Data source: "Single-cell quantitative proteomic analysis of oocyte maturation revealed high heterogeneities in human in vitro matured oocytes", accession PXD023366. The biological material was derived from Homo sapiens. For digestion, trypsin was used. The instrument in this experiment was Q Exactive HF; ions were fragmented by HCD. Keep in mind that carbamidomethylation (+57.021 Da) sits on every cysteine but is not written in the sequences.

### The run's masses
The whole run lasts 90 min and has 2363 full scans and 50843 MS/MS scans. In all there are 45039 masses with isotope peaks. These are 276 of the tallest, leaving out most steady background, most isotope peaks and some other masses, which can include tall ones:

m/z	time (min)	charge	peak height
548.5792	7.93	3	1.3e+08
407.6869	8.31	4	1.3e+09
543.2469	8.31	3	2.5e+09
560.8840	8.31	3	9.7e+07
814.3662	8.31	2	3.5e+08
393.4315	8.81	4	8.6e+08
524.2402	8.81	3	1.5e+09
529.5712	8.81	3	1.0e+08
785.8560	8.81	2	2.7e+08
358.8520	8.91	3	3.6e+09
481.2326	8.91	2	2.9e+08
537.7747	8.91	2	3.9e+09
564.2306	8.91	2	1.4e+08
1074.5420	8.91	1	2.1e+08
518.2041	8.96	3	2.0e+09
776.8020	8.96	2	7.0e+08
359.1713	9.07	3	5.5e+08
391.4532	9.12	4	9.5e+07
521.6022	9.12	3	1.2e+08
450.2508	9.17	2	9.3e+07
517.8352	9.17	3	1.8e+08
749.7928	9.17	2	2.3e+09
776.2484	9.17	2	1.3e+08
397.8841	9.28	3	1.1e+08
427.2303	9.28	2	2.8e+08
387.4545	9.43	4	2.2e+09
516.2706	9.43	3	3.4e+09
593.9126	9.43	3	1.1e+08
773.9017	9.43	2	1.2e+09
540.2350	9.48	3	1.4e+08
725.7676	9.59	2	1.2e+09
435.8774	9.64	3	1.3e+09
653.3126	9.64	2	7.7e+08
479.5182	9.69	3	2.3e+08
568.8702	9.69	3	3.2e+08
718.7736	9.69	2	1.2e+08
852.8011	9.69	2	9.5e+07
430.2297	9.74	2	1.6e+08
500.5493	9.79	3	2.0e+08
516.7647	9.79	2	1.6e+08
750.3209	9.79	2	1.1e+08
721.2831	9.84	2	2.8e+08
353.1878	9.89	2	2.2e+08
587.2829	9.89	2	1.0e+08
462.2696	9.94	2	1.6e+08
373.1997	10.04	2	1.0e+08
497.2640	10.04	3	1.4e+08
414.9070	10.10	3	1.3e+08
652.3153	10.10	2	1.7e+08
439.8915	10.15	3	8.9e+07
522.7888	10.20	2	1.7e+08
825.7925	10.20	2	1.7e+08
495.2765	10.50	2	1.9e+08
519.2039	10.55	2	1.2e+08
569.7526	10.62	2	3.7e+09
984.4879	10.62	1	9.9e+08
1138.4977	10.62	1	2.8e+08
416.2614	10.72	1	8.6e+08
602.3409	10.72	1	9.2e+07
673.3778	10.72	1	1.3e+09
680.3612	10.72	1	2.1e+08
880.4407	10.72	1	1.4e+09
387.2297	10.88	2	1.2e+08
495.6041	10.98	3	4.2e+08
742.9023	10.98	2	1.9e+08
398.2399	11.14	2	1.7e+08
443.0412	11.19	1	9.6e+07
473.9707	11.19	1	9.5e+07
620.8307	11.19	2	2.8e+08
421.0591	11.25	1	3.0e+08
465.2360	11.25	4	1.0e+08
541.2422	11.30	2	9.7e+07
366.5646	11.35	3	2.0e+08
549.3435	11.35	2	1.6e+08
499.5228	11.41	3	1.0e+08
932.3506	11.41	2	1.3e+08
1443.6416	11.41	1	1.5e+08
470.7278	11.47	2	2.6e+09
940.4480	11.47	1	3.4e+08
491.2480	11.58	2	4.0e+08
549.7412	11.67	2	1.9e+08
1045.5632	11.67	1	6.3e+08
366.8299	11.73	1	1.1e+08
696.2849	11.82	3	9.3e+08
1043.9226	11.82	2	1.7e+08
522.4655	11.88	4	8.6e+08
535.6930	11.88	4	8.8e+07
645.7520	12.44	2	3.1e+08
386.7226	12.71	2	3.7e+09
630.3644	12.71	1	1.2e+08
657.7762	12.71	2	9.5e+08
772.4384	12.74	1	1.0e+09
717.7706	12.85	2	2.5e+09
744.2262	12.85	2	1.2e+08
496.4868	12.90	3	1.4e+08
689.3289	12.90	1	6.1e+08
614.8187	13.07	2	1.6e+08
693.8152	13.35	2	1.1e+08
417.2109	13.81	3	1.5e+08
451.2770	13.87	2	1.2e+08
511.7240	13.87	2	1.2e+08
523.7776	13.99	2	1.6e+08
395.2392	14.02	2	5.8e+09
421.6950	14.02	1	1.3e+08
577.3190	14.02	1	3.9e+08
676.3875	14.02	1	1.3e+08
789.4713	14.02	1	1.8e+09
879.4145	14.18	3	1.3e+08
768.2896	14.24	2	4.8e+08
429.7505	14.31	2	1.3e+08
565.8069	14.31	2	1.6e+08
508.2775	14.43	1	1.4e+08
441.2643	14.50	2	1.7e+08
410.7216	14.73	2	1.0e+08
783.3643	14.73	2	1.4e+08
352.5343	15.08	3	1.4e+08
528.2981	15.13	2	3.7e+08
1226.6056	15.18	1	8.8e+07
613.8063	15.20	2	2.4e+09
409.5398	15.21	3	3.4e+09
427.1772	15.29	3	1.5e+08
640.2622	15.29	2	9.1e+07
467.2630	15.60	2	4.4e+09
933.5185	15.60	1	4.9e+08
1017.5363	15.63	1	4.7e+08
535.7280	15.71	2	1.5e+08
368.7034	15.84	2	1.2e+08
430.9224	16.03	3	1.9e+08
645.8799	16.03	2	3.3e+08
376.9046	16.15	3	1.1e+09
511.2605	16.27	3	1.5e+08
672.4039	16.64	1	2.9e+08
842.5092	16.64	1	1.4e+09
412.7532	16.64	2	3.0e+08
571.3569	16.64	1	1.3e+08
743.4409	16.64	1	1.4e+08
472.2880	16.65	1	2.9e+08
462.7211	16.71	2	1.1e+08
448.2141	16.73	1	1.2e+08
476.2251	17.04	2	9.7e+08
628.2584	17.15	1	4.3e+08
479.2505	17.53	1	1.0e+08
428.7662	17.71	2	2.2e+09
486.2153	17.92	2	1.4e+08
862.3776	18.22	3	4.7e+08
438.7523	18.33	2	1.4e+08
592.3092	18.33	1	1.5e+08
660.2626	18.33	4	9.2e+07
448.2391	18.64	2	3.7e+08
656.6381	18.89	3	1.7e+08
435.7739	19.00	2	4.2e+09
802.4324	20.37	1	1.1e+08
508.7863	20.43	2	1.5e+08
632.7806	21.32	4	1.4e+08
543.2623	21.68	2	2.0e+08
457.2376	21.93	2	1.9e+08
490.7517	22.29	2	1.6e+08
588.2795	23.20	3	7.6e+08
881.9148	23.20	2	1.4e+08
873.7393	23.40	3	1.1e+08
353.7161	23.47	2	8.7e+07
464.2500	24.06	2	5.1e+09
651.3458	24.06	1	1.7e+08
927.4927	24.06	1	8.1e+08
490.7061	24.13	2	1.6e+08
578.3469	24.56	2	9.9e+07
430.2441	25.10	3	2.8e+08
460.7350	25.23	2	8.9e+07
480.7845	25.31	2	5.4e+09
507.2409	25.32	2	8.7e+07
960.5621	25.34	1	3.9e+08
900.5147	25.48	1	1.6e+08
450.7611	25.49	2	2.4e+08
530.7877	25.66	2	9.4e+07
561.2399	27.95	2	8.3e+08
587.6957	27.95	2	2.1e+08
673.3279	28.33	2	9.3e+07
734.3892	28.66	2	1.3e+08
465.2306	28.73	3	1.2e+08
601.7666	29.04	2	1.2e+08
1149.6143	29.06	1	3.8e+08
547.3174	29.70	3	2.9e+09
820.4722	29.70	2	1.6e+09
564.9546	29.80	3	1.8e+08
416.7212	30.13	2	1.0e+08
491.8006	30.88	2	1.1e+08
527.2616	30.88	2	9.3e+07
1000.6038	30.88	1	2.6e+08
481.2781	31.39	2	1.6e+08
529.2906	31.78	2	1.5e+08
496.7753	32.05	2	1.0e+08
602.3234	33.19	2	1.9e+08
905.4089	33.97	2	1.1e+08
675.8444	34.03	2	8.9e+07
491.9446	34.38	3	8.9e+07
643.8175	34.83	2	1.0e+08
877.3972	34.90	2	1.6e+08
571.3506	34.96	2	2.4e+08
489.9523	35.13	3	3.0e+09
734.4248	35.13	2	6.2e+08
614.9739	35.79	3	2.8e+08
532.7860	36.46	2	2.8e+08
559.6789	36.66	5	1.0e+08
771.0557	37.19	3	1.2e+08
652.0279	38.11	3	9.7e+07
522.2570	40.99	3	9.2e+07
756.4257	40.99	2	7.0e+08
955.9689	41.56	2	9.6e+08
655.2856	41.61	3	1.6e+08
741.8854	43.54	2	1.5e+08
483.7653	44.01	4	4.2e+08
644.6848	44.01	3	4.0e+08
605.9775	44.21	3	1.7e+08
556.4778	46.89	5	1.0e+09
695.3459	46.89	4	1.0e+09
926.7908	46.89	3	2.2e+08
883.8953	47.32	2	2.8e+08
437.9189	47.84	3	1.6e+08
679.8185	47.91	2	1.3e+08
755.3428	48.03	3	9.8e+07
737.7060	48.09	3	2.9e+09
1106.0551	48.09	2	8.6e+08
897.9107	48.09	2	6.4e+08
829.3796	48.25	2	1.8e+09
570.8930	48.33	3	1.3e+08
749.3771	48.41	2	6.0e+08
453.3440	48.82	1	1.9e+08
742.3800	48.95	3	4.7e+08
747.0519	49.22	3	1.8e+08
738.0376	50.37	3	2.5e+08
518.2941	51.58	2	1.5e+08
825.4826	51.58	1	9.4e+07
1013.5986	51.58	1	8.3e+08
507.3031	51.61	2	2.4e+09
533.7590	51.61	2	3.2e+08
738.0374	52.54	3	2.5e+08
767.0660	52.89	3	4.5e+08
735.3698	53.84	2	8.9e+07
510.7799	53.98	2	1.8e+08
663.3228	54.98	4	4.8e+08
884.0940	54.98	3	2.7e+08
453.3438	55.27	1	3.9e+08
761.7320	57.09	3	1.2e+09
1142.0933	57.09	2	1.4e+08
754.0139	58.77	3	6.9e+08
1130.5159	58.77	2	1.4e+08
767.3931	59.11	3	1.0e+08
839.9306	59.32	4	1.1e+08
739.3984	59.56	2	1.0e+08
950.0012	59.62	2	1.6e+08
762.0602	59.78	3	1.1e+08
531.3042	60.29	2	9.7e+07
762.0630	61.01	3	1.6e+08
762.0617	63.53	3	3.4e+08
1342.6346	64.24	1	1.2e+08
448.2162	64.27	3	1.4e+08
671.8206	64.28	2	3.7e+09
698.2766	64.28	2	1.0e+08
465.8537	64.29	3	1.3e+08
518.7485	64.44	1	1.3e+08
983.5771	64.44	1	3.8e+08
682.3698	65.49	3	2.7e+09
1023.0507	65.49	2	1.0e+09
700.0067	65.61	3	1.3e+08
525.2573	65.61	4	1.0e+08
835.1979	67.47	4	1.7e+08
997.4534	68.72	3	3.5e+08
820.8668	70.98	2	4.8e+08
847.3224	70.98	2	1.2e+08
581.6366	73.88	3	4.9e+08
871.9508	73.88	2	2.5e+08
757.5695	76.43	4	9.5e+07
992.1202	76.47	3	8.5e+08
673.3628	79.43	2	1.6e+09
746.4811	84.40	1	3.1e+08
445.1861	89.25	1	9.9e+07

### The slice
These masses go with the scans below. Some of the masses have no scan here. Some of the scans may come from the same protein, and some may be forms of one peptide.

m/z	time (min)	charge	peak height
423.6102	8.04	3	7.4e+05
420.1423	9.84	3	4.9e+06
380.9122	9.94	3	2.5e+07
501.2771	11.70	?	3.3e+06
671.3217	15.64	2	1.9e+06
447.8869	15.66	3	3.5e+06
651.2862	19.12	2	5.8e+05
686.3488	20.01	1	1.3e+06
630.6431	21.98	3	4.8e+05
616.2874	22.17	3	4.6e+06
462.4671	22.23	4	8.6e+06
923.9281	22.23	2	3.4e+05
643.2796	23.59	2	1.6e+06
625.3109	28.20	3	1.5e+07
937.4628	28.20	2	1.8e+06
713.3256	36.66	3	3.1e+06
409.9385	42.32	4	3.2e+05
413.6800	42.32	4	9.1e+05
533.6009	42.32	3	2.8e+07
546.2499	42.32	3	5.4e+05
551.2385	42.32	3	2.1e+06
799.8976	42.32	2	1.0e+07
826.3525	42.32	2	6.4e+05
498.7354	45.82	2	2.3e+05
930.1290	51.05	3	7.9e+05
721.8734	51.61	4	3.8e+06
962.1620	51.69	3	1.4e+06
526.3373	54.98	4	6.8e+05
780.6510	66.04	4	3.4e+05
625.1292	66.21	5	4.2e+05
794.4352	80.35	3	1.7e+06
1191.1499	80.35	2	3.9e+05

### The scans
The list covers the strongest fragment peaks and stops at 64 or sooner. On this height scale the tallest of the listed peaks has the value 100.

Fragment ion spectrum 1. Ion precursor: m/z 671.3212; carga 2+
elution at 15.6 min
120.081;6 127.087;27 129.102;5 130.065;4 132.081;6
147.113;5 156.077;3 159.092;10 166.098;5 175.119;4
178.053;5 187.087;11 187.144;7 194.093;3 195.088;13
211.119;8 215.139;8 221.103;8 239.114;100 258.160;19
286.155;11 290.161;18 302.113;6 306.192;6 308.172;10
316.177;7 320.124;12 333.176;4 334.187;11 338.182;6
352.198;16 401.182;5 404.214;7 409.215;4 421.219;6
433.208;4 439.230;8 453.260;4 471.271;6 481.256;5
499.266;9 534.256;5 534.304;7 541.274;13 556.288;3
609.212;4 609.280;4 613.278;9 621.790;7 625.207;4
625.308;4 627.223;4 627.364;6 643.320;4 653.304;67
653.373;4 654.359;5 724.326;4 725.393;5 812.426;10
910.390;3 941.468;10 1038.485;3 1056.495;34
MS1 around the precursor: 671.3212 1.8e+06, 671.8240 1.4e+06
Peak identities:
mz,ion
147.113,y1
333.176,y3
404.214,y4
541.274,y5
654.359,y6
725.393,y7
812.426,y8
941.468,y9
1056.495,y10
621.790,y11^2
286.155,b2
401.182,b3
129.102,y1-18
1038.485,y10-18
613.278,y11-17^2
258.160,a2
159.092,immonium W
Sequence: VWDESALHAGEK - very likely, 90%
Protein: Transducin-like enhancer protein 7 (TLE7, A0A1W2PR48)

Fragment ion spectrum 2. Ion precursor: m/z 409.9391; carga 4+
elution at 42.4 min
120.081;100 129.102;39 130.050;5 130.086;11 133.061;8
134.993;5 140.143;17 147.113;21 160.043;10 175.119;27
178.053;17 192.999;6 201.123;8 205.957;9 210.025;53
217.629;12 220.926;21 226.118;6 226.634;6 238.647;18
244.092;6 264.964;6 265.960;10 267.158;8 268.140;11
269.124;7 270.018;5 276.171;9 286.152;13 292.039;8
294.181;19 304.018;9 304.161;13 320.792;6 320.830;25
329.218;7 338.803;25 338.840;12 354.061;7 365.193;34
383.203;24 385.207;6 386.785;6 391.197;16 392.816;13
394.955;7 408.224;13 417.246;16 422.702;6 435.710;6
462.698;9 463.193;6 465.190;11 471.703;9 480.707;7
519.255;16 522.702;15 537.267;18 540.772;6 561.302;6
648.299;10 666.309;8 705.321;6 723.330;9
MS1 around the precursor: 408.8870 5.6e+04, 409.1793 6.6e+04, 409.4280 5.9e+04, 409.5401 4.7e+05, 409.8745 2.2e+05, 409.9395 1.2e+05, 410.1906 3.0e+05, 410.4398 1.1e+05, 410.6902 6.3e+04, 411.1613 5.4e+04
Peak identities:
mz,ion
175.119,y1
304.161,y2
417.246,y3
465.190,y7^2
522.702,y8^2
286.152,b2
383.203,b3
480.707,b8^2
268.140,b2-18
269.124,b2-17
365.193,b3-18
471.703,b8-18^2
Sequence: ERPPLDVDEMLER and a calcium ion in place of two protons (+37.947 Da), position not fixed by the fragments - very likely, 90%
Protein: NACHT, LRR and PYD domains-containing protein 2 (NLRP2, Q9NX02)

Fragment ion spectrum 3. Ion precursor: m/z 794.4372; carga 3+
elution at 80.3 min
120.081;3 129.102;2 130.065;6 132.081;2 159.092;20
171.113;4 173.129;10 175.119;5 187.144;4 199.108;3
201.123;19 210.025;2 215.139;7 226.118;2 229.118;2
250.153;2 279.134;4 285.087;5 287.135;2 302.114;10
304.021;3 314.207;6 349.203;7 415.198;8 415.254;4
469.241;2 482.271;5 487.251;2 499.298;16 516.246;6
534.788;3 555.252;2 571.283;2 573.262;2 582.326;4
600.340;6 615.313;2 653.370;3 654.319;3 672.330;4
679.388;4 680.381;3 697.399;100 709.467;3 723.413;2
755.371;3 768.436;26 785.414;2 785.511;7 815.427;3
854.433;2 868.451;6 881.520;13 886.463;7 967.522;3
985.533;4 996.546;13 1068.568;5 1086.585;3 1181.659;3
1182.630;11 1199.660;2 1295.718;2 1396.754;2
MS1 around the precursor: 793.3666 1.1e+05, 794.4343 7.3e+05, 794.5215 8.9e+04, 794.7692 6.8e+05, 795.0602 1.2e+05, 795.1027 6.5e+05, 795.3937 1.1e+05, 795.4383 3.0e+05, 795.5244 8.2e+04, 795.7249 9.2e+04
Peak identities:
mz,ion
175.119,y1
499.298,y4
250.153,y4^2
697.399,y6
349.203,y6^2
768.436,y7
881.520,y8
996.546,y9
1182.630,y10
1295.718,y11
1396.754,y12
201.123,b2
314.207,b3
415.254,b4
600.340,b7
815.427,b9
886.463,b10
985.533,b11
1086.585,b12
1199.660,b13
482.271,y4-17
679.388,y6-18
582.326,b7-18
868.451,b10-18
967.522,b11-18
1068.568,b12-18
1181.659,b13-18
173.129,a2
171.113,int(AV)
187.144,int(IT-28)
199.108,int(PT)
215.139,int(IT)
226.118,int(PQ)
229.118,int(DL)
287.135,int(ASQ)
302.114,int(WD)
415.198,int(LWD)
516.246,int(TLWD)
159.092,immonium W
Sequence: SLITGGASQAVTLWDLAPTPQVR - near certain, 99%
Protein: Transducin-like enhancer protein 7 (TLE7, A0A1W2PR48)

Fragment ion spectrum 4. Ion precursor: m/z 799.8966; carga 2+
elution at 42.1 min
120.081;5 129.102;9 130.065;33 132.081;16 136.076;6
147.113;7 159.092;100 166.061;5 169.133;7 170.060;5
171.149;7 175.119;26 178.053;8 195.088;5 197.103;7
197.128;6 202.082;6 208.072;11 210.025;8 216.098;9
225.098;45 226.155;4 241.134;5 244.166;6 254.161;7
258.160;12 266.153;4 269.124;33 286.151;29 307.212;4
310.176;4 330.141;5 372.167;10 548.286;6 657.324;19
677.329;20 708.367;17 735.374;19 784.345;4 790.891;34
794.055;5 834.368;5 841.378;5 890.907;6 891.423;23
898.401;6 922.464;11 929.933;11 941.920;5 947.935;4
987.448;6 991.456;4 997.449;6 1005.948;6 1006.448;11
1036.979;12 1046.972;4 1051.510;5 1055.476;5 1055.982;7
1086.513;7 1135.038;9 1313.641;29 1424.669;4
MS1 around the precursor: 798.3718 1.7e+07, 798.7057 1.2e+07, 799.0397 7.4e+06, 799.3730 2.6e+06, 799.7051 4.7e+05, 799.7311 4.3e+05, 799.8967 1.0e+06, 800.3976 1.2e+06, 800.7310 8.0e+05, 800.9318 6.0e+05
Peak identities:
mz,ion
175.119,y1
548.286,y4
677.329,y5
891.423,y7
1006.448,y8
1313.641,y11
657.324,y11^2
735.374,y12^2
286.151,b2
708.367,b6
922.464,b8
1051.510,b9
1424.669,b12
269.124,b2-17
790.891,parent-18^2
Sequence: ERPPLDVDEMLER - near certain, 99%
Protein: NACHT, LRR and PYD domains-containing protein 2 (NLRP2, Q9NX02)

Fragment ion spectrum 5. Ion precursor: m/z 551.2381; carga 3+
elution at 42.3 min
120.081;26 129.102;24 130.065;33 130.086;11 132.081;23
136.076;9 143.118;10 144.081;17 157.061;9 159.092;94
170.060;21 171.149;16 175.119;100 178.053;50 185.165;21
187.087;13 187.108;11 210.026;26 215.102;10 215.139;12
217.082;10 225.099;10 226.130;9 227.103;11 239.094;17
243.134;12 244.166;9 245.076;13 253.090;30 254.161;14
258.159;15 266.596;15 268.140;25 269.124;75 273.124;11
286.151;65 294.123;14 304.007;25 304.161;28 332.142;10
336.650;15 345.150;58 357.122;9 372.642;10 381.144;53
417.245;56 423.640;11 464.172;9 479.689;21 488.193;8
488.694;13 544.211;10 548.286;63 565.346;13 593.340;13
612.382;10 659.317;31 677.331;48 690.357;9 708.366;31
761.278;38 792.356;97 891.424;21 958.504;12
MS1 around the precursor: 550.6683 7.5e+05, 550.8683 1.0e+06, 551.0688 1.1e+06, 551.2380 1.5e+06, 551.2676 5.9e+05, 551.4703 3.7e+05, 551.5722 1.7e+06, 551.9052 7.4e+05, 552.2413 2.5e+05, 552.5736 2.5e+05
Compared with scan 4, the neutral mass is about 52.91 Da heavier. Recurring here: that scan's b2, y1, y4, y5 and y7. Moved by the same mass: that scan's b6 to 761.278.
Peak identities:
mz,ion
175.119,y1
304.161,y2
417.245,y3
548.286,y4
677.331,y5
792.356,y6
891.424,y7
286.151,b2
593.340,b5
761.278,b6
381.144,b6^2
488.193,b8^2
659.317,y5-18
268.140,b2-18
269.124,b2-17
258.159,a2
565.346,a5
187.108,int(VD-28)
215.102,int(VD)
215.139,int(LE-28)
217.082,int(DE-28)
243.134,int(LE)
245.076,int(DE)
254.161,int(RP)
Sequence: ERPPLDVDEMLER + an iron(III) ion in place of three protons (+52.911 Da) (site open) - very likely, 90%
Protein: NACHT, LRR and PYD domains-containing protein 2 (NLRP2, Q9NX02)

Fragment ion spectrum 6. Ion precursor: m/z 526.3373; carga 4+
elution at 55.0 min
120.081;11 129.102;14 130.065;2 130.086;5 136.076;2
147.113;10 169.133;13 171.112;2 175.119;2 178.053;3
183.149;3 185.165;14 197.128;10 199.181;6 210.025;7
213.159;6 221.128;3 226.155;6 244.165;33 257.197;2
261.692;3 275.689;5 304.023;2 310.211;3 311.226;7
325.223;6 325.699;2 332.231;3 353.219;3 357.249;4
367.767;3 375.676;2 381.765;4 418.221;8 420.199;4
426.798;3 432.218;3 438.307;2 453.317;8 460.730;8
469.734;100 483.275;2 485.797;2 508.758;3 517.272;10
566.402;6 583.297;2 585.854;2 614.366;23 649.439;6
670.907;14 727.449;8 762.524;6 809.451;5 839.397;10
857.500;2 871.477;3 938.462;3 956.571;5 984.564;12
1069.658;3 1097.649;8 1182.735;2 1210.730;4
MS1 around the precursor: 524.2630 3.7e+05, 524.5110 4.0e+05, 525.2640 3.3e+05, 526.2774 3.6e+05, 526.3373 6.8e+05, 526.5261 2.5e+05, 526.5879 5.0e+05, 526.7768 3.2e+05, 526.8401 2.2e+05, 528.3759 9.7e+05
Peak identities:
mz,ion
147.113,y1
244.165,y2
357.249,y3
857.500,y7
485.797,y8^2
585.854,y10^2
614.366,y11^2
670.907,y12^2
727.449,y13^2
257.197,b2
129.102,b2^2
453.317,b4
275.689,b5^2
649.439,b6
325.223,b6^2
762.524,b7
381.765,b7^2
438.307,b8^2
130.086,y1-17
226.155,y2-18
310.211,int(PVL)
Sequence: KKPVPVLLGSLLNRVMLPK - near certain, 99%
Protein: NACHT, LRR and PYD domains-containing protein 2 (NLRP2, Q9NX02)

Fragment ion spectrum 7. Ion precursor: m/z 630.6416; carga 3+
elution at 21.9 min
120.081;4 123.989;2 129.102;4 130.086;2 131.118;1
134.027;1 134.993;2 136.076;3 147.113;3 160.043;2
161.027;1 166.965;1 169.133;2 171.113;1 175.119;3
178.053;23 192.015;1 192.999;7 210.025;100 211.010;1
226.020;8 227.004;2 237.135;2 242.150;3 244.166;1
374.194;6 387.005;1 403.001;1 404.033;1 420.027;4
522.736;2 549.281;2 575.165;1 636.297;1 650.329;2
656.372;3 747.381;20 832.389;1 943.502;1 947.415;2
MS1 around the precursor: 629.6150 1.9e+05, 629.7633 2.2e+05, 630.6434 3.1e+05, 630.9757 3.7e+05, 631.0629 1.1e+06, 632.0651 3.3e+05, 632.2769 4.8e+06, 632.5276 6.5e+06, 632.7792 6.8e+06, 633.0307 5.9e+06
Peak identities:
mz,ion
175.119,y1
549.281,y4
650.329,y5
747.381,y6
374.194,y6^2
943.502,y8
242.150,b2
832.389,b7
947.415,b8
522.736,b9^2
Sequence: LQM(ox)EKGEDPVPTCLTR - near certain, 99%
Protein: NACHT, LRR and PYD domains-containing protein 2 (NLRP2, Q9NX02) (or a close relative)

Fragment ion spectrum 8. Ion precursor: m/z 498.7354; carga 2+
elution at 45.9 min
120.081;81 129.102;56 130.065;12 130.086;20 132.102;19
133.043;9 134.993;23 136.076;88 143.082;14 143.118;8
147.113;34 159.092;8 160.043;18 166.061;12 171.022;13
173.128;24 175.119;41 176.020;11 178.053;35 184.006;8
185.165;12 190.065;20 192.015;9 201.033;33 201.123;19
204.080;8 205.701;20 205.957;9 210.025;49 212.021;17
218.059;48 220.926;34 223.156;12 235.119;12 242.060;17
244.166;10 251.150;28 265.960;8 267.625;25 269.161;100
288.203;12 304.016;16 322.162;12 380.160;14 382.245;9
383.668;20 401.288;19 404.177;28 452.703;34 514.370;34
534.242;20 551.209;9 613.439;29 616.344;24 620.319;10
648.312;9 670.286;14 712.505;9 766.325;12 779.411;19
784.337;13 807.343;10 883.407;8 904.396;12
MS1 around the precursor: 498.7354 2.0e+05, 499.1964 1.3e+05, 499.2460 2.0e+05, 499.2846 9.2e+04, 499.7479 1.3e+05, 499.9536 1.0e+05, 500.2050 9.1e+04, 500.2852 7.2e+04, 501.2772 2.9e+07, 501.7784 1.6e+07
Peak identities:
mz,ion
132.102,y1
269.161,y2
382.245,y3
616.344,y5
779.411,y6
218.059,b2
251.150,y2-18
190.065,a2
120.081,immonium F
133.043,immonium C(cam)
136.076,immonium Y
Sequence: GCYSFIHL - near certain, 98%
Protein: NACHT, LRR and PYD domains-containing protein 2 (NLRP2, Q9NX02) (or a close relative)

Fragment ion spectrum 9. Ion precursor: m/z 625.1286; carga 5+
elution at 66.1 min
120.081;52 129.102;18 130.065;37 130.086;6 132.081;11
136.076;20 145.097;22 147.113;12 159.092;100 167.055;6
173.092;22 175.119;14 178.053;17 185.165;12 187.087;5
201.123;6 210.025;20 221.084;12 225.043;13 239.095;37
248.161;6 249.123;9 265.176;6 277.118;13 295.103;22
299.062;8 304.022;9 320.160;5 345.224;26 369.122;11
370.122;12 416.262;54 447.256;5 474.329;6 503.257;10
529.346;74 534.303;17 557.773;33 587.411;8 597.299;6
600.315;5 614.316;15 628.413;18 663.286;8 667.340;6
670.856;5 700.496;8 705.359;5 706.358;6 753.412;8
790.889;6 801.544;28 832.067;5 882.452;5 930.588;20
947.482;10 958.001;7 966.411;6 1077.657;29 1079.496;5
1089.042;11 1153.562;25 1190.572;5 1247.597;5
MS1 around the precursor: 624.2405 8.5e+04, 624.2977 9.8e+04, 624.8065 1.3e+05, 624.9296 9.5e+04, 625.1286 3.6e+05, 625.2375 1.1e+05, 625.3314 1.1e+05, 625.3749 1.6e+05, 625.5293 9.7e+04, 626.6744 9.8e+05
Peak identities:
mz,ion
175.119,y1
345.224,y3
416.262,y4
529.346,y5
265.176,y5^2
628.413,y6
557.773,b9^2
614.316,b10^2
670.856,b11^2
947.482,b16^2
1089.042,b19^2
1153.562,b20^2
159.092,immonium W
Sequence: LHQHNLQNEILSITHDPGEEWVLAGLR with an M+2 precursor - very likely, 90%
Protein: Transducin-like enhancer protein 7 (TLE7, A0A1W2PR48)

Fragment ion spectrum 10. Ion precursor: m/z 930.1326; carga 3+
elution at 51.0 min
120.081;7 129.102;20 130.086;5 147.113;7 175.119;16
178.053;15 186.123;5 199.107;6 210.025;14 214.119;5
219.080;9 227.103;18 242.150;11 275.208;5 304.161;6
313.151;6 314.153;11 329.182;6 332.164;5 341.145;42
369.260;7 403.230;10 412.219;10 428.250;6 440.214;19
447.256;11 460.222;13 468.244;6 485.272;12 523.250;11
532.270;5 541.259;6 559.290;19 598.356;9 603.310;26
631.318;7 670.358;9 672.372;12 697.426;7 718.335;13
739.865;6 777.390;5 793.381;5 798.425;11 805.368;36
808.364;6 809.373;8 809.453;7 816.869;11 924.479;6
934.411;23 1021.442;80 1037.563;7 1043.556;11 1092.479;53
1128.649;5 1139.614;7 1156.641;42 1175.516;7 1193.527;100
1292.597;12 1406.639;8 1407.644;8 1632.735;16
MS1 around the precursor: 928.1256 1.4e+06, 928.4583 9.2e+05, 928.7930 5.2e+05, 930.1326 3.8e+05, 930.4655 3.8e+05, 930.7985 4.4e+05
Peak identities:
mz,ion
175.119,y1
304.161,y2
403.230,y3
532.270,y4
603.310,y5
718.335,y6
805.368,y7
934.411,y8
1021.442,y9
1092.479,y10
1193.527,y11
1292.597,y12
1406.639,y13
1632.735,y15
816.869,y15^2
219.080,b2
332.164,b3
460.222,b4
559.290,b5
672.372,b6
1043.556,b9
1156.641,b10
798.425,b14^2
1175.516,y11-18
808.364,y15-17^2
314.153,b3-18
1139.614,b10-17
1128.649,a10
186.123,int(NV-28)
199.107,int(PE-28)
214.119,int(NV)
227.103,int(PE)
242.150,int(LQ)
329.182,int(SLQ)
341.145,int(PEN)
428.250,int(SLQV)
440.214,int(PENV)
485.272,int(IKEN)
541.259,int(PENVT)
1407.644,y13+i
Sequence: MSLQVIKENLPENVTASESDAEVER - near certain, 99%
Protein: NACHT, LRR and PYD domains-containing protein 2 (NLRP2, Q9NX02)

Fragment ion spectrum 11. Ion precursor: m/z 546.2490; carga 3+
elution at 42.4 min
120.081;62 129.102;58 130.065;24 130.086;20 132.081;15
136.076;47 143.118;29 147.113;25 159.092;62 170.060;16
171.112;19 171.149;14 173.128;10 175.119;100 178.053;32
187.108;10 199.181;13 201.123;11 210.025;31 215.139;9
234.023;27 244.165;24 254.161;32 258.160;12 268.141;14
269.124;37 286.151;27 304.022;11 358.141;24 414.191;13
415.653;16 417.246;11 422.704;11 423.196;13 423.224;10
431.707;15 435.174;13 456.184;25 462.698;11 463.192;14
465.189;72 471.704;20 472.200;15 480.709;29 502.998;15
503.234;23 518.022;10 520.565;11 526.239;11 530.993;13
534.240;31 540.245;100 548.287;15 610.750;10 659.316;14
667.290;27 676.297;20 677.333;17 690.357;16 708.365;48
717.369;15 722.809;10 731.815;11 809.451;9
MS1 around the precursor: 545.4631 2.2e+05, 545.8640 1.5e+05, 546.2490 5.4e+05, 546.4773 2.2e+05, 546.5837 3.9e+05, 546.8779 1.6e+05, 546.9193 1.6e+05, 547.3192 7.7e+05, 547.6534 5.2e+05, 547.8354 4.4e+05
The same neutral mass as scan 2, at another charge and at about the same time. Recurring here: scan 2's b2, b8^2, y1, y3 and y7^2.
Peak identities:
mz,ion
175.119,y1
417.246,y3
548.287,y4
677.333,y5
415.653,y6^2
465.189,y7^2
676.297,y11^2
503.234,y12^3
286.151,b2
708.365,b6
480.709,b8^2
610.750,b10^2
667.290,b11^2
731.815,b12^2
659.316,y5-18
456.184,y7-18^2
268.141,b2-18
269.124,b2-17
690.357,b6-18
471.704,b8-18^2
472.200,b8-17^2
722.809,b12-18^2
540.245,parent-18^3
254.161,int(RP)
423.224,int(PPLD)
Sequence: ERPPLDVDEMLER plus a calcium ion in place of two protons (+37.947 Da), site not determined - very likely, 90%
Protein: NACHT, LRR and PYD domains-containing protein 2 (NLRP2, Q9NX02)

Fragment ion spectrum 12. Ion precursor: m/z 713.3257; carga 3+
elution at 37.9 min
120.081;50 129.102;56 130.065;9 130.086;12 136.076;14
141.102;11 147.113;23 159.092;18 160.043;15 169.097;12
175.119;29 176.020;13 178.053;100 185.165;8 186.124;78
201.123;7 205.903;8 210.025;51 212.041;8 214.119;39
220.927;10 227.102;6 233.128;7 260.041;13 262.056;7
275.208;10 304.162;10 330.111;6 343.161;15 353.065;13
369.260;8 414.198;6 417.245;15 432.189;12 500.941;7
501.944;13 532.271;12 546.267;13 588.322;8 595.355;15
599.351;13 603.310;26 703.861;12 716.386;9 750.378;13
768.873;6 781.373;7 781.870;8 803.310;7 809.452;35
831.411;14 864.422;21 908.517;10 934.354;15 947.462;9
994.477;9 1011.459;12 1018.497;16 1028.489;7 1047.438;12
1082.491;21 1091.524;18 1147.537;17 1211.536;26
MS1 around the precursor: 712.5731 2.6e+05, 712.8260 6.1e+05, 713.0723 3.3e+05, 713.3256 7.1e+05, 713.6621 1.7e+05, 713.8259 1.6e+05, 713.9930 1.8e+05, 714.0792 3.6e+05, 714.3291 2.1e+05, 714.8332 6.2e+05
Peak identities:
mz,ion
175.119,y1
588.322,y4
716.386,y5
831.411,y6
994.477,y7
1091.524,y8
546.267,y8^2
803.310,b7
934.354,b8
1047.438,b9
120.081,immonium F
136.076,immonium Y
Sequence: FGCETHAMLPYDQYLHR - near certain, 99%
Protein: Glucose-6-phosphate isomerase (GPI, P06744)

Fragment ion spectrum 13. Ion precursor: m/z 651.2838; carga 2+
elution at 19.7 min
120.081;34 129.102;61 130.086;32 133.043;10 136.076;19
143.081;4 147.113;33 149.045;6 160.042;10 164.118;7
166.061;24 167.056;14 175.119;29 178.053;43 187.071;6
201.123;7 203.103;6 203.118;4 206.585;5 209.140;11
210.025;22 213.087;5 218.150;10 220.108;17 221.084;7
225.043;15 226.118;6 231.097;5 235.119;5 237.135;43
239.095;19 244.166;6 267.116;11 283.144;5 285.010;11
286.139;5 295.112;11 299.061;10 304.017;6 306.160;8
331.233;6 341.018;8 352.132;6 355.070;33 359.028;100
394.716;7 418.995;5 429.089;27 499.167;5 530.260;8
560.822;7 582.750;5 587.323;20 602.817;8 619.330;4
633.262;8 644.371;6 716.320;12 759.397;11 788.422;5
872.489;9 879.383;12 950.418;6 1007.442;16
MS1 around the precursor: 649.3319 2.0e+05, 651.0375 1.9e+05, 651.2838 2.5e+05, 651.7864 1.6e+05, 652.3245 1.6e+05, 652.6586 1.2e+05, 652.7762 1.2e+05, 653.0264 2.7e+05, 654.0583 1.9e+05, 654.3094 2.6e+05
Peak identities:
mz,ion
175.119,y1
530.260,y4
716.320,y6
879.383,y7
950.418,y8
1007.442,y9
295.112,b2
352.132,b3
267.116,a2
120.081,immonium F
136.076,immonium Y
Sequence: M(ox)FGAYGEPEER - very likely, 90%
Protein: Transducin-like enhancer protein 7 (TLE7, A0A1W2PR48)

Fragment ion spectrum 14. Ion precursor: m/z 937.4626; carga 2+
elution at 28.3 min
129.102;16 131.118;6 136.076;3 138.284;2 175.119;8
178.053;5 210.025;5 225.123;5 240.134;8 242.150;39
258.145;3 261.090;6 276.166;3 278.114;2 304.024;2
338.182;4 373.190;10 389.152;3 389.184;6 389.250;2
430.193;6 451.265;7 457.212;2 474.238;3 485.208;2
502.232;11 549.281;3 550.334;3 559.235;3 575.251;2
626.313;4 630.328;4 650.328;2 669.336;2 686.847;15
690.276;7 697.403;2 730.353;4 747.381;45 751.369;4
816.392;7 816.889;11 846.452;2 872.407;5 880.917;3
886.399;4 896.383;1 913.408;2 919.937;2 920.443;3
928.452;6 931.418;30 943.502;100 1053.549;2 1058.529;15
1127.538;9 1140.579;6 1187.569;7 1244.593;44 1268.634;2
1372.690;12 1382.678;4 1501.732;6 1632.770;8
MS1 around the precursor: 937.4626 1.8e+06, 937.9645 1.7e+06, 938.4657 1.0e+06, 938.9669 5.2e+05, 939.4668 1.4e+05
Compared with scan 7, this peptide measures about 15.99 Da lighter. Recurring here: that scan's b2, y1, y4, y5, y6 and y8. Shifted by that mass: scan 7's b7 to 816.392, b8 to 931.418.
Peak identities:
mz,ion
175.119,y1
276.166,y2
389.250,y3
549.281,y4
650.328,y5
747.381,y6
846.452,y7
943.502,y8
1058.529,y9
1187.569,y10
1244.593,y11
1372.690,y12
686.847,y12^2
1501.732,y13
751.369,y13^2
1632.770,y14
816.889,y14^2
880.917,y15^2
242.150,b2
373.190,b3
502.232,b4
630.328,b5
816.392,b7
931.418,b8
1127.538,b10
730.353,y6-17
872.407,y15-17^2
225.123,b2-17
485.208,b4-17
669.336,b6-18
913.408,b8-18
457.212,b8-18^2
474.238,a4
928.452,parent-18^2
240.134,int(EK-18)
258.145,int(EK)
261.090,int(ME)
389.152,int(QME)
389.184,int(MEK)
430.193,int(KGED)
Sequence: LQMEKGEDPVPTCLTR - near certain, 99%
Protein: NACHT, LRR and PYD domains-containing protein 2 (NLRP2, Q9NX02) (or a close relative)

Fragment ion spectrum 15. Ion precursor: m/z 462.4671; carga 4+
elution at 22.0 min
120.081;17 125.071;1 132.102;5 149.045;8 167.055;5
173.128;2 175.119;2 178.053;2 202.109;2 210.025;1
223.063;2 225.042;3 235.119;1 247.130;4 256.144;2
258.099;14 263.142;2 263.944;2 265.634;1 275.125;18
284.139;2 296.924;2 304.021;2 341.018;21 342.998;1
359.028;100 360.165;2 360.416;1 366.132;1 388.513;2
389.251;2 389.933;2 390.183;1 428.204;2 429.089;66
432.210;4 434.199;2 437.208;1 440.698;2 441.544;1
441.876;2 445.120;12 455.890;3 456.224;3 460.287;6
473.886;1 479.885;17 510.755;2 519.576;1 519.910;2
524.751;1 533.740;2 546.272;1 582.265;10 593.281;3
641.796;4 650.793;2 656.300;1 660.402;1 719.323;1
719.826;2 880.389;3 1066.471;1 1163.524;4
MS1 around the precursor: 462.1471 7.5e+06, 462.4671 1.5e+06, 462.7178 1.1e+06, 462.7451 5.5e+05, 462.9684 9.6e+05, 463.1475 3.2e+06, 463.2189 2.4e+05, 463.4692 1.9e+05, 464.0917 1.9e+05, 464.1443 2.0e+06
Peak identities:
mz,ion
132.102,y1
263.142,y2
428.204,y14^4
275.125,b2
593.281,b10^2
441.544,b11^3
719.323,b12^2
479.885,b12^3
247.130,a2
120.081,immonium F
441.876,b11^3+i
719.826,b12^2+i
Sequence: HHPWAERPSSHDFMI - very likely, 90%
Protein: NACHT, LRR and PYD domains-containing protein 2 (NLRP2, Q9NX02)

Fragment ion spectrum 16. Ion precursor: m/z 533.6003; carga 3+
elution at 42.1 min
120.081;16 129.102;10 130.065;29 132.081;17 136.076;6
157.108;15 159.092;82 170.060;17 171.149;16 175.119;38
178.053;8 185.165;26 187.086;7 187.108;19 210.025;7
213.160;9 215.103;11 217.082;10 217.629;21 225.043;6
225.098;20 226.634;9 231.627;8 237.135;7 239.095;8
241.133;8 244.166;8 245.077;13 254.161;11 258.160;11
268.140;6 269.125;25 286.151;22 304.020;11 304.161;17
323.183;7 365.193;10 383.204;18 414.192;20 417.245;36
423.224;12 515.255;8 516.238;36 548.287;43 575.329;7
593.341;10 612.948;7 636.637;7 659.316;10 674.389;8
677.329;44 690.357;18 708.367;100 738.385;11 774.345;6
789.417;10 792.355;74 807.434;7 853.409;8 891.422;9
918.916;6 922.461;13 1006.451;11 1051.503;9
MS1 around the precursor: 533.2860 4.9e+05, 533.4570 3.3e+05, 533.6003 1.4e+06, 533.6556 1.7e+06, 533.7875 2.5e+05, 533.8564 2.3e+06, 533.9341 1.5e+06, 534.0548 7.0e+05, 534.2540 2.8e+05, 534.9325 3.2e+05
The same neutral mass as scan 4, at another charge and at about the same time. Shared peaks include that scan's b6, b8, b9, y1, y4, y5, y7 and y8.
Peak identities:
mz,ion
175.119,y1
304.161,y2
417.245,y3
548.287,y4
677.329,y5
792.355,y6
891.422,y7
1006.451,y8
286.151,b2
383.204,b3
593.341,b5
708.367,b6
807.434,b7
922.461,b8
1051.503,b9
157.108,y1-18
659.316,y5-18
774.345,y6-18
268.140,b2-18
269.125,b2-17
365.193,b3-18
231.627,b4-18^2
575.329,b5-18
690.357,b6-18
187.108,int(DV-28)
215.103,int(DV)
217.082,int(DE-28)
245.077,int(DE)
254.161,int(RP)
423.224,int(PPLD)
Sequence: ERPPLDVDEMLER - near certain, 99%
Protein: NACHT, LRR and PYD domains-containing protein 2 (NLRP2, Q9NX02)

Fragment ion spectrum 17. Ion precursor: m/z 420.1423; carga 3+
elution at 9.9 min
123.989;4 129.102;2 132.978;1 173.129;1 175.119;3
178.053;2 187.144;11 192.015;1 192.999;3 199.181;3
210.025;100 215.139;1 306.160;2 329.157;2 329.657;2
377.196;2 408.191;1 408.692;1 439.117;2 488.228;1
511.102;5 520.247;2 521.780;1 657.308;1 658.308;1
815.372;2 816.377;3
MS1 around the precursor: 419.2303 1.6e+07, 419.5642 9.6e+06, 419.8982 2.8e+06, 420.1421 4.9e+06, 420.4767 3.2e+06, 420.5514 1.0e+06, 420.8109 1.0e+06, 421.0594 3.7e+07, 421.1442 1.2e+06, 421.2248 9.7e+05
Peak identities:
mz,ion
175.119,y1
306.160,y2
377.196,y3
488.228,y4-17
Sequence: HFGDEDQAMR, carrying an iron(III) ion in place of three protons (+52.911 Da) at an undetermined site - toss-up, 40% or something unlisted - toss-up, 60%
Protein: NACHT, LRR and PYD domains-containing protein 2 (NLRP2, Q9NX02) (or a close relative), if the peptide is right

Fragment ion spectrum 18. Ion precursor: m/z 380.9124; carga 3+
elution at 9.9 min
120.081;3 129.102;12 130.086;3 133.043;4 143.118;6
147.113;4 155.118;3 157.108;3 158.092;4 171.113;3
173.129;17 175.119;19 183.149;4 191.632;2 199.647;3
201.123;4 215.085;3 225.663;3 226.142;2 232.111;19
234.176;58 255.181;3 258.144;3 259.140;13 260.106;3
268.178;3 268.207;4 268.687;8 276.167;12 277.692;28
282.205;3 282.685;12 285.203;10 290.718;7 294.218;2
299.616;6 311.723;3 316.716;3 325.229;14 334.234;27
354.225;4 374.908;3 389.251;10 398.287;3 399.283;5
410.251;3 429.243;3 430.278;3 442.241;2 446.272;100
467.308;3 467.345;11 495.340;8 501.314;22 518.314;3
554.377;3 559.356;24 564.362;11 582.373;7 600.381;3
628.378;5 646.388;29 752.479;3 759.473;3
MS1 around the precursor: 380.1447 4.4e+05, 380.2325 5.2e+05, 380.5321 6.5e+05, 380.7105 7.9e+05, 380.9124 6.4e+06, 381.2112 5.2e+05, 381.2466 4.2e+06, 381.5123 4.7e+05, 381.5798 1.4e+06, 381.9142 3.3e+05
Peak identities:
mz,ion
175.119,y1
276.167,y2
389.251,y3
446.272,y4
559.356,y5
646.388,y6
759.473,y7
285.203,b2
191.632,b3^2
495.340,b4
582.373,b5
752.479,b7
157.108,y1-18
158.092,y1-17
259.140,y2-17
429.243,y4-17
628.378,y6-18
268.178,b2-17
564.362,b5-18
282.685,b5-18^2
467.345,a4
554.377,a5
374.908,parent-18^3
143.118,int(LG-28)
171.113,int(LG)
173.129,int(LS-28)
201.123,int(LS)
258.144,int(SLG)
Sequence: RKPLSLGITR - near certain, 99%
Protein: NACHT, LRR and PYD domains-containing protein 2 (NLRP2, Q9NX02)

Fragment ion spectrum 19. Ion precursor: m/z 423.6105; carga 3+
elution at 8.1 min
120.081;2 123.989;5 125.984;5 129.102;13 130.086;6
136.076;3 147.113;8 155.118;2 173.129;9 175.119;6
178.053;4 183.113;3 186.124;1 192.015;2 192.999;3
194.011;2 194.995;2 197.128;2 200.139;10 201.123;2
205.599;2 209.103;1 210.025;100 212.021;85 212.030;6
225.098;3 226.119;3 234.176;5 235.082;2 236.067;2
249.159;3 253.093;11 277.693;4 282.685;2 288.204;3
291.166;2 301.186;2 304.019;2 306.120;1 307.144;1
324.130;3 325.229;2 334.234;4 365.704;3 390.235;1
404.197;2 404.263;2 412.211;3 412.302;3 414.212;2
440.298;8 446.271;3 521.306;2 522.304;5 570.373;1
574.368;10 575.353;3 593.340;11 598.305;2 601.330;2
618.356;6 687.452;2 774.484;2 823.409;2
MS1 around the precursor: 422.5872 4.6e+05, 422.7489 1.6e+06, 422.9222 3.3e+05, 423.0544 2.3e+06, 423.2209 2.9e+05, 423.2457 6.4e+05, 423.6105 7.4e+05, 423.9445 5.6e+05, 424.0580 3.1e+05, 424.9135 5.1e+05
Against scan 18, the neutral mass is about 128.09 Da heavier. Shifted by that mass: that scan's y2 to 404.263 (y3 here), y4 to 574.368 (y5 here), y5 to 687.452 (y6 here), y6 to 774.484 (y7 here).
Peak identities:
mz,ion
147.113,y1
404.263,y3
574.368,y5
687.452,y6
774.484,y7
129.102,y1-18
130.086,y1-17
282.685,b5-18^2
Sequence: RKPLSLGITRK - very likely, 90%
Protein: NACHT, LRR and PYD domains-containing protein 2 (NLRP2, Q9NX02)

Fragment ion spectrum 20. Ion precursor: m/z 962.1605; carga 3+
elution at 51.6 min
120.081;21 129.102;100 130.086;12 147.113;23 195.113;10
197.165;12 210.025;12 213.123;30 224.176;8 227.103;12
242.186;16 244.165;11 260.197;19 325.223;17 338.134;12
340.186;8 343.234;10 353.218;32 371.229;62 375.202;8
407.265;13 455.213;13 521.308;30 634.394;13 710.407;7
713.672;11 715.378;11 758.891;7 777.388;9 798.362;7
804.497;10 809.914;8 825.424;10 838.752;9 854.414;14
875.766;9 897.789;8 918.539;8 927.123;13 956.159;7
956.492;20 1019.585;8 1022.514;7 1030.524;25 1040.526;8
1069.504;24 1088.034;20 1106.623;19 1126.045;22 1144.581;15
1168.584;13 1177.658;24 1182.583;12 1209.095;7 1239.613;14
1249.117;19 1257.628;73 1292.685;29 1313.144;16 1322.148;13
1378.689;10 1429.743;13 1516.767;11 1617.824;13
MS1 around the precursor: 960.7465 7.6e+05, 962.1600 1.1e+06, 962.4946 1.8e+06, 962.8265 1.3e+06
Peak identities:
mz,ion
147.113,y1
260.197,y2
407.265,y3
521.308,y4
634.394,y5
804.497,y7
918.539,y8
1019.585,y9
1106.623,y10
1177.658,y11
1292.685,y12
1429.743,y13
715.378,y13^2
1516.767,y14
758.891,y14^2
1617.824,y15
1030.524,y20^2
1088.034,y21^2
1144.581,y22^2
1209.095,y23^2
1257.628,y24^2
838.752,y24^3
1322.148,y25^2
1378.689,y26^2
242.186,b2
371.229,b3
710.407,b6
1040.526,b10
1168.584,b11
854.414,b16^2
1069.504,b21^2
1126.045,b22^2
1182.583,b23^2
1239.613,b24^2
1313.144,b25^2
129.102,y1-18
130.086,y1-17
1249.117,y24-17^2
224.176,b2-18
353.218,b3-18
1022.514,b10-18
343.234,a3
956.159,parent-18^3
956.492,parent-17^3
227.103,int(EP)
340.186,int(IEP)
375.202,int(INF)
455.213,int(PELD)
120.081,immonium F
Sequence: KIEPELDGSAQVTSHDASTNGLINFIK - near certain, 99%
Protein: Glucose-6-phosphate isomerase (GPI, P06744)

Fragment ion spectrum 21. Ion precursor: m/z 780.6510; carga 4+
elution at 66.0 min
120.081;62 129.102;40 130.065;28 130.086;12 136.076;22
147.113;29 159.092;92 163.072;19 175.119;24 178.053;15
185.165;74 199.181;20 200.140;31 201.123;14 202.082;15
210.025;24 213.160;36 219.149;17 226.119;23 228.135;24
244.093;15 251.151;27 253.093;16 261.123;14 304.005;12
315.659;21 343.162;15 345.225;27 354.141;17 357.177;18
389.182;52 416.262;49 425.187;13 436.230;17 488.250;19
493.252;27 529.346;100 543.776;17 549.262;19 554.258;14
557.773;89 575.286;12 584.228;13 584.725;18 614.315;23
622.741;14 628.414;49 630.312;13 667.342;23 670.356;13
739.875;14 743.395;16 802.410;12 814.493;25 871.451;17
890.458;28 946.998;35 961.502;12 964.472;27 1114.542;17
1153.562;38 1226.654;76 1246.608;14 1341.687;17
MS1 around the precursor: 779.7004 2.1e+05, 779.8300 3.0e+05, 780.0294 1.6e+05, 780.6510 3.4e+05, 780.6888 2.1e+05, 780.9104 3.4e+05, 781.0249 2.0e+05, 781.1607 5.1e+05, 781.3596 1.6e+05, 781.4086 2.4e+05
Peak identities:
mz,ion
175.119,y1
345.225,y3
416.262,y4
529.346,y5
628.414,y6
814.493,y7
1226.654,y11
1341.687,y12
739.875,y13^2
890.458,y16^2
946.998,y17^2
251.151,b2
630.312,b5
315.659,b5^2
743.395,b6
871.451,b7
436.230,b7^2
493.252,b8^2
1114.542,b9
557.773,b9^2
614.315,b10^2
1153.562,b20^2
1246.608,b21^2
549.262,b9-17^2
185.165,int(VL-28)
200.140,int(NL-28)
201.123,int(LS)
213.160,int(VL)
228.135,int(NL)
244.093,int(NE)
253.093,int(HD)
354.141,int(THD)
357.177,int(NEI)
159.092,immonium W
Sequence: LHQHNLQNEILSITHDPGEEWVLAGLR - very likely, 90%
Protein: Transducin-like enhancer protein 7 (TLE7, A0A1W2PR48)

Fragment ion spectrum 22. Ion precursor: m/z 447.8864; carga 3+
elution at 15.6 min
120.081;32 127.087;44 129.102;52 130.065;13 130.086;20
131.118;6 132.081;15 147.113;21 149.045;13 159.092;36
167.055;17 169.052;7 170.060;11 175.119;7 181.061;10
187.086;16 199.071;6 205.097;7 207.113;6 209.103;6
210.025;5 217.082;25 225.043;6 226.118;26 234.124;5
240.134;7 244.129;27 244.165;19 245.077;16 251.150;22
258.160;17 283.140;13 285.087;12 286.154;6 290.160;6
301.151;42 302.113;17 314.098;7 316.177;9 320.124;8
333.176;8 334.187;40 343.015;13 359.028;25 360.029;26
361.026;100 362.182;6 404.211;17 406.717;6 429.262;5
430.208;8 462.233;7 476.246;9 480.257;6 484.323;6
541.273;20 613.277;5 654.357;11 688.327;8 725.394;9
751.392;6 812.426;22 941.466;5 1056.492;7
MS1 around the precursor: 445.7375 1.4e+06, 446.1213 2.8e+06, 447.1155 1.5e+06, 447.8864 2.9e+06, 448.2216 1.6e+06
Same neutral mass as scan 1, in a different charge state and at about the same time. Recurring here: that scan's y3, y4, y5, y6, y7, y8, y9 and y10.
Peak identities:
mz,ion
147.113,y1
333.176,y3
404.211,y4
541.273,y5
654.357,y6
725.394,y7
812.426,y8
406.717,y8^2
941.466,y9
1056.492,y10
286.154,b2
129.102,y1-18
130.086,y1-17
462.233,y9-18^2
613.277,y11-17^2
258.160,a2
159.092,immonium W
Sequence: VWDESALHAGEK - near certain, 99%
Protein: Transducin-like enhancer protein 7 (TLE7, A0A1W2PR48)

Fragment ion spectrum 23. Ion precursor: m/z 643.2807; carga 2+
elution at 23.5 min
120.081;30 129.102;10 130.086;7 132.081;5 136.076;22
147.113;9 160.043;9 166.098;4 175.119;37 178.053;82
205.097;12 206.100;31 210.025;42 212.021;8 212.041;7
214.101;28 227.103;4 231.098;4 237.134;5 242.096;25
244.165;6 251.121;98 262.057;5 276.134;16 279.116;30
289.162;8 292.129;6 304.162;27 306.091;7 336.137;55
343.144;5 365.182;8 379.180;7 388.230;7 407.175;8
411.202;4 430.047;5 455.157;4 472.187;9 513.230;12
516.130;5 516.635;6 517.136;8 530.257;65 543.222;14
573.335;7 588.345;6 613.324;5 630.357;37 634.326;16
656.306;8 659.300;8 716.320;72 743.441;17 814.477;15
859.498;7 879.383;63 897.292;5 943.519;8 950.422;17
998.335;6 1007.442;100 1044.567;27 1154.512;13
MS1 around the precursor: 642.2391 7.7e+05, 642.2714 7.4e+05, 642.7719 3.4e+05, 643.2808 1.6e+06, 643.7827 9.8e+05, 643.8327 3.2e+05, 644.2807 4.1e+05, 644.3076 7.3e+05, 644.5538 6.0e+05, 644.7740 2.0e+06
Relative to scan 13, the neutral mass is about 16.01 Da lighter. Recurring here: that scan's y1, y4, y6, y7, y8 and y9.
Peak identities:
mz,ion
175.119,y1
304.162,y2
530.257,y4
659.300,y5
716.320,y6
879.383,y7
950.422,y8
1007.442,y9
1154.512,y10
279.116,b2
336.137,b3
407.175,b4
513.230,y4-17
251.121,a2
379.180,a4
205.097,int(FG)
227.103,int(EP)
276.134,int(FGA)
292.129,int(GAY)
120.081,immonium F
136.076,immonium Y
Sequence: MFGAYGEPEER - near certain, 99%
Protein: Transducin-like enhancer protein 7 (TLE7, A0A1W2PR48)

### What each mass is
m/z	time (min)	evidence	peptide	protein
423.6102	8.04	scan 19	RKPLSLGITRK	NLRP2
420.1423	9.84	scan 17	HFGDEDQAMR with an iron(III) ion in place of three protons (+52.911 Da); the site is not settled (only a guess)	NLRP2 (or a close relative), if the peptide is right
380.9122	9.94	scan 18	RKPLSLGITR	NLRP2
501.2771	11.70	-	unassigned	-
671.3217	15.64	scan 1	VWDESALHAGEK	TLE7
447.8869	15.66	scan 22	VWDESALHAGEK	TLE7
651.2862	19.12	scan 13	M(ox)FGAYGEPEER	TLE7
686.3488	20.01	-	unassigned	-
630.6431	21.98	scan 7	LQM(ox)EKGEDPVPTCLTR	NLRP2 (or a close relative)
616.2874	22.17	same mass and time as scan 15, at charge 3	HHPWAERPSSHDFMI	NLRP2
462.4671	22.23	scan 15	HHPWAERPSSHDFMI	NLRP2
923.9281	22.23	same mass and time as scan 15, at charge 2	HHPWAERPSSHDFMI	NLRP2
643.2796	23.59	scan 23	MFGAYGEPEER	TLE7
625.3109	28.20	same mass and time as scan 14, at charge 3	LQMEKGEDPVPTCLTR	NLRP2 (or a close relative)
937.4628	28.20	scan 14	LQMEKGEDPVPTCLTR	NLRP2 (or a close relative)
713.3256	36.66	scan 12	FGCETHAMLPYDQYLHR	GPI
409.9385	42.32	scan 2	ERPPLDVDEMLER and a calcium ion in place of two protons (+37.947 Da), position not fixed by the fragments	NLRP2
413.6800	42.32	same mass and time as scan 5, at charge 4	ERPPLDVDEMLER with an iron(III) ion in place of three protons (+52.911 Da); the site is not settled	NLRP2
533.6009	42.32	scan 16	ERPPLDVDEMLER	NLRP2
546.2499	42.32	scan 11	ERPPLDVDEMLER + a calcium ion in place of two protons (+37.947 Da) (site open)	NLRP2
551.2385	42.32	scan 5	ERPPLDVDEMLER with an iron(III) ion in place of three protons (+52.911 Da) (unlocalised)	NLRP2
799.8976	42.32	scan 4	ERPPLDVDEMLER	NLRP2
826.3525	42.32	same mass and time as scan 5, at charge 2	ERPPLDVDEMLER + an iron(III) ion in place of three protons (+52.911 Da) (site open)	NLRP2
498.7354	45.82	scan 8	GCYSFIHL	NLRP2 (or a close relative)
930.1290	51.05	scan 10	MSLQVIKENLPENVTASESDAEVER	NLRP2
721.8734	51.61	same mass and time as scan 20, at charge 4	KIEPELDGSAQVTSHDASTNGLINFIK	GPI
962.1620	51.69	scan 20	KIEPELDGSAQVTSHDASTNGLINFIK	GPI
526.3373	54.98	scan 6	KKPVPVLLGSLLNRVMLPK	NLRP2
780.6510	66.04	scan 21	LHQHNLQNEILSITHDPGEEWVLAGLR	TLE7
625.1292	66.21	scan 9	LHQHNLQNEILSITHDPGEEWVLAGLR with an M+2 precursor	TLE7
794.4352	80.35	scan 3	SLITGGASQAVTLWDLAPTPQVR	TLE7
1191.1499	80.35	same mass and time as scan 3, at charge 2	SLITGGASQAVTLWDLAPTPQVR	TLE7

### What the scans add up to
- Scans 1, 3, 9, 13, 21, 22 and 23: 4 peptides of Transducin-like enhancer protein 7 (TLE7, A0A1W2PR48). These scans cover residues 12-22, 183-194, 220-242 and 323-349 of its 441 residues.
- Scans 2, 4, 5, 6, 7, 8, 10, 11, 14, 15, 16, 18 and 19: 8 peptides of NACHT, LRR and PYD domains-containing protein 2 (NLRP2, Q9NX02). These scans cover residues 103-126, 311-329, 410-425, 497-504, 653-677 and 1048-1062 of its 1062 residues. 2 of the peptides could also come from a close relative. Scan 17 may belong here too.
- Scans 12 and 20: 2 peptides of Glucose-6-phosphate isomerase (GPI, P06744). These scans cover residues 331-347 and 524-550 of its 558 residues.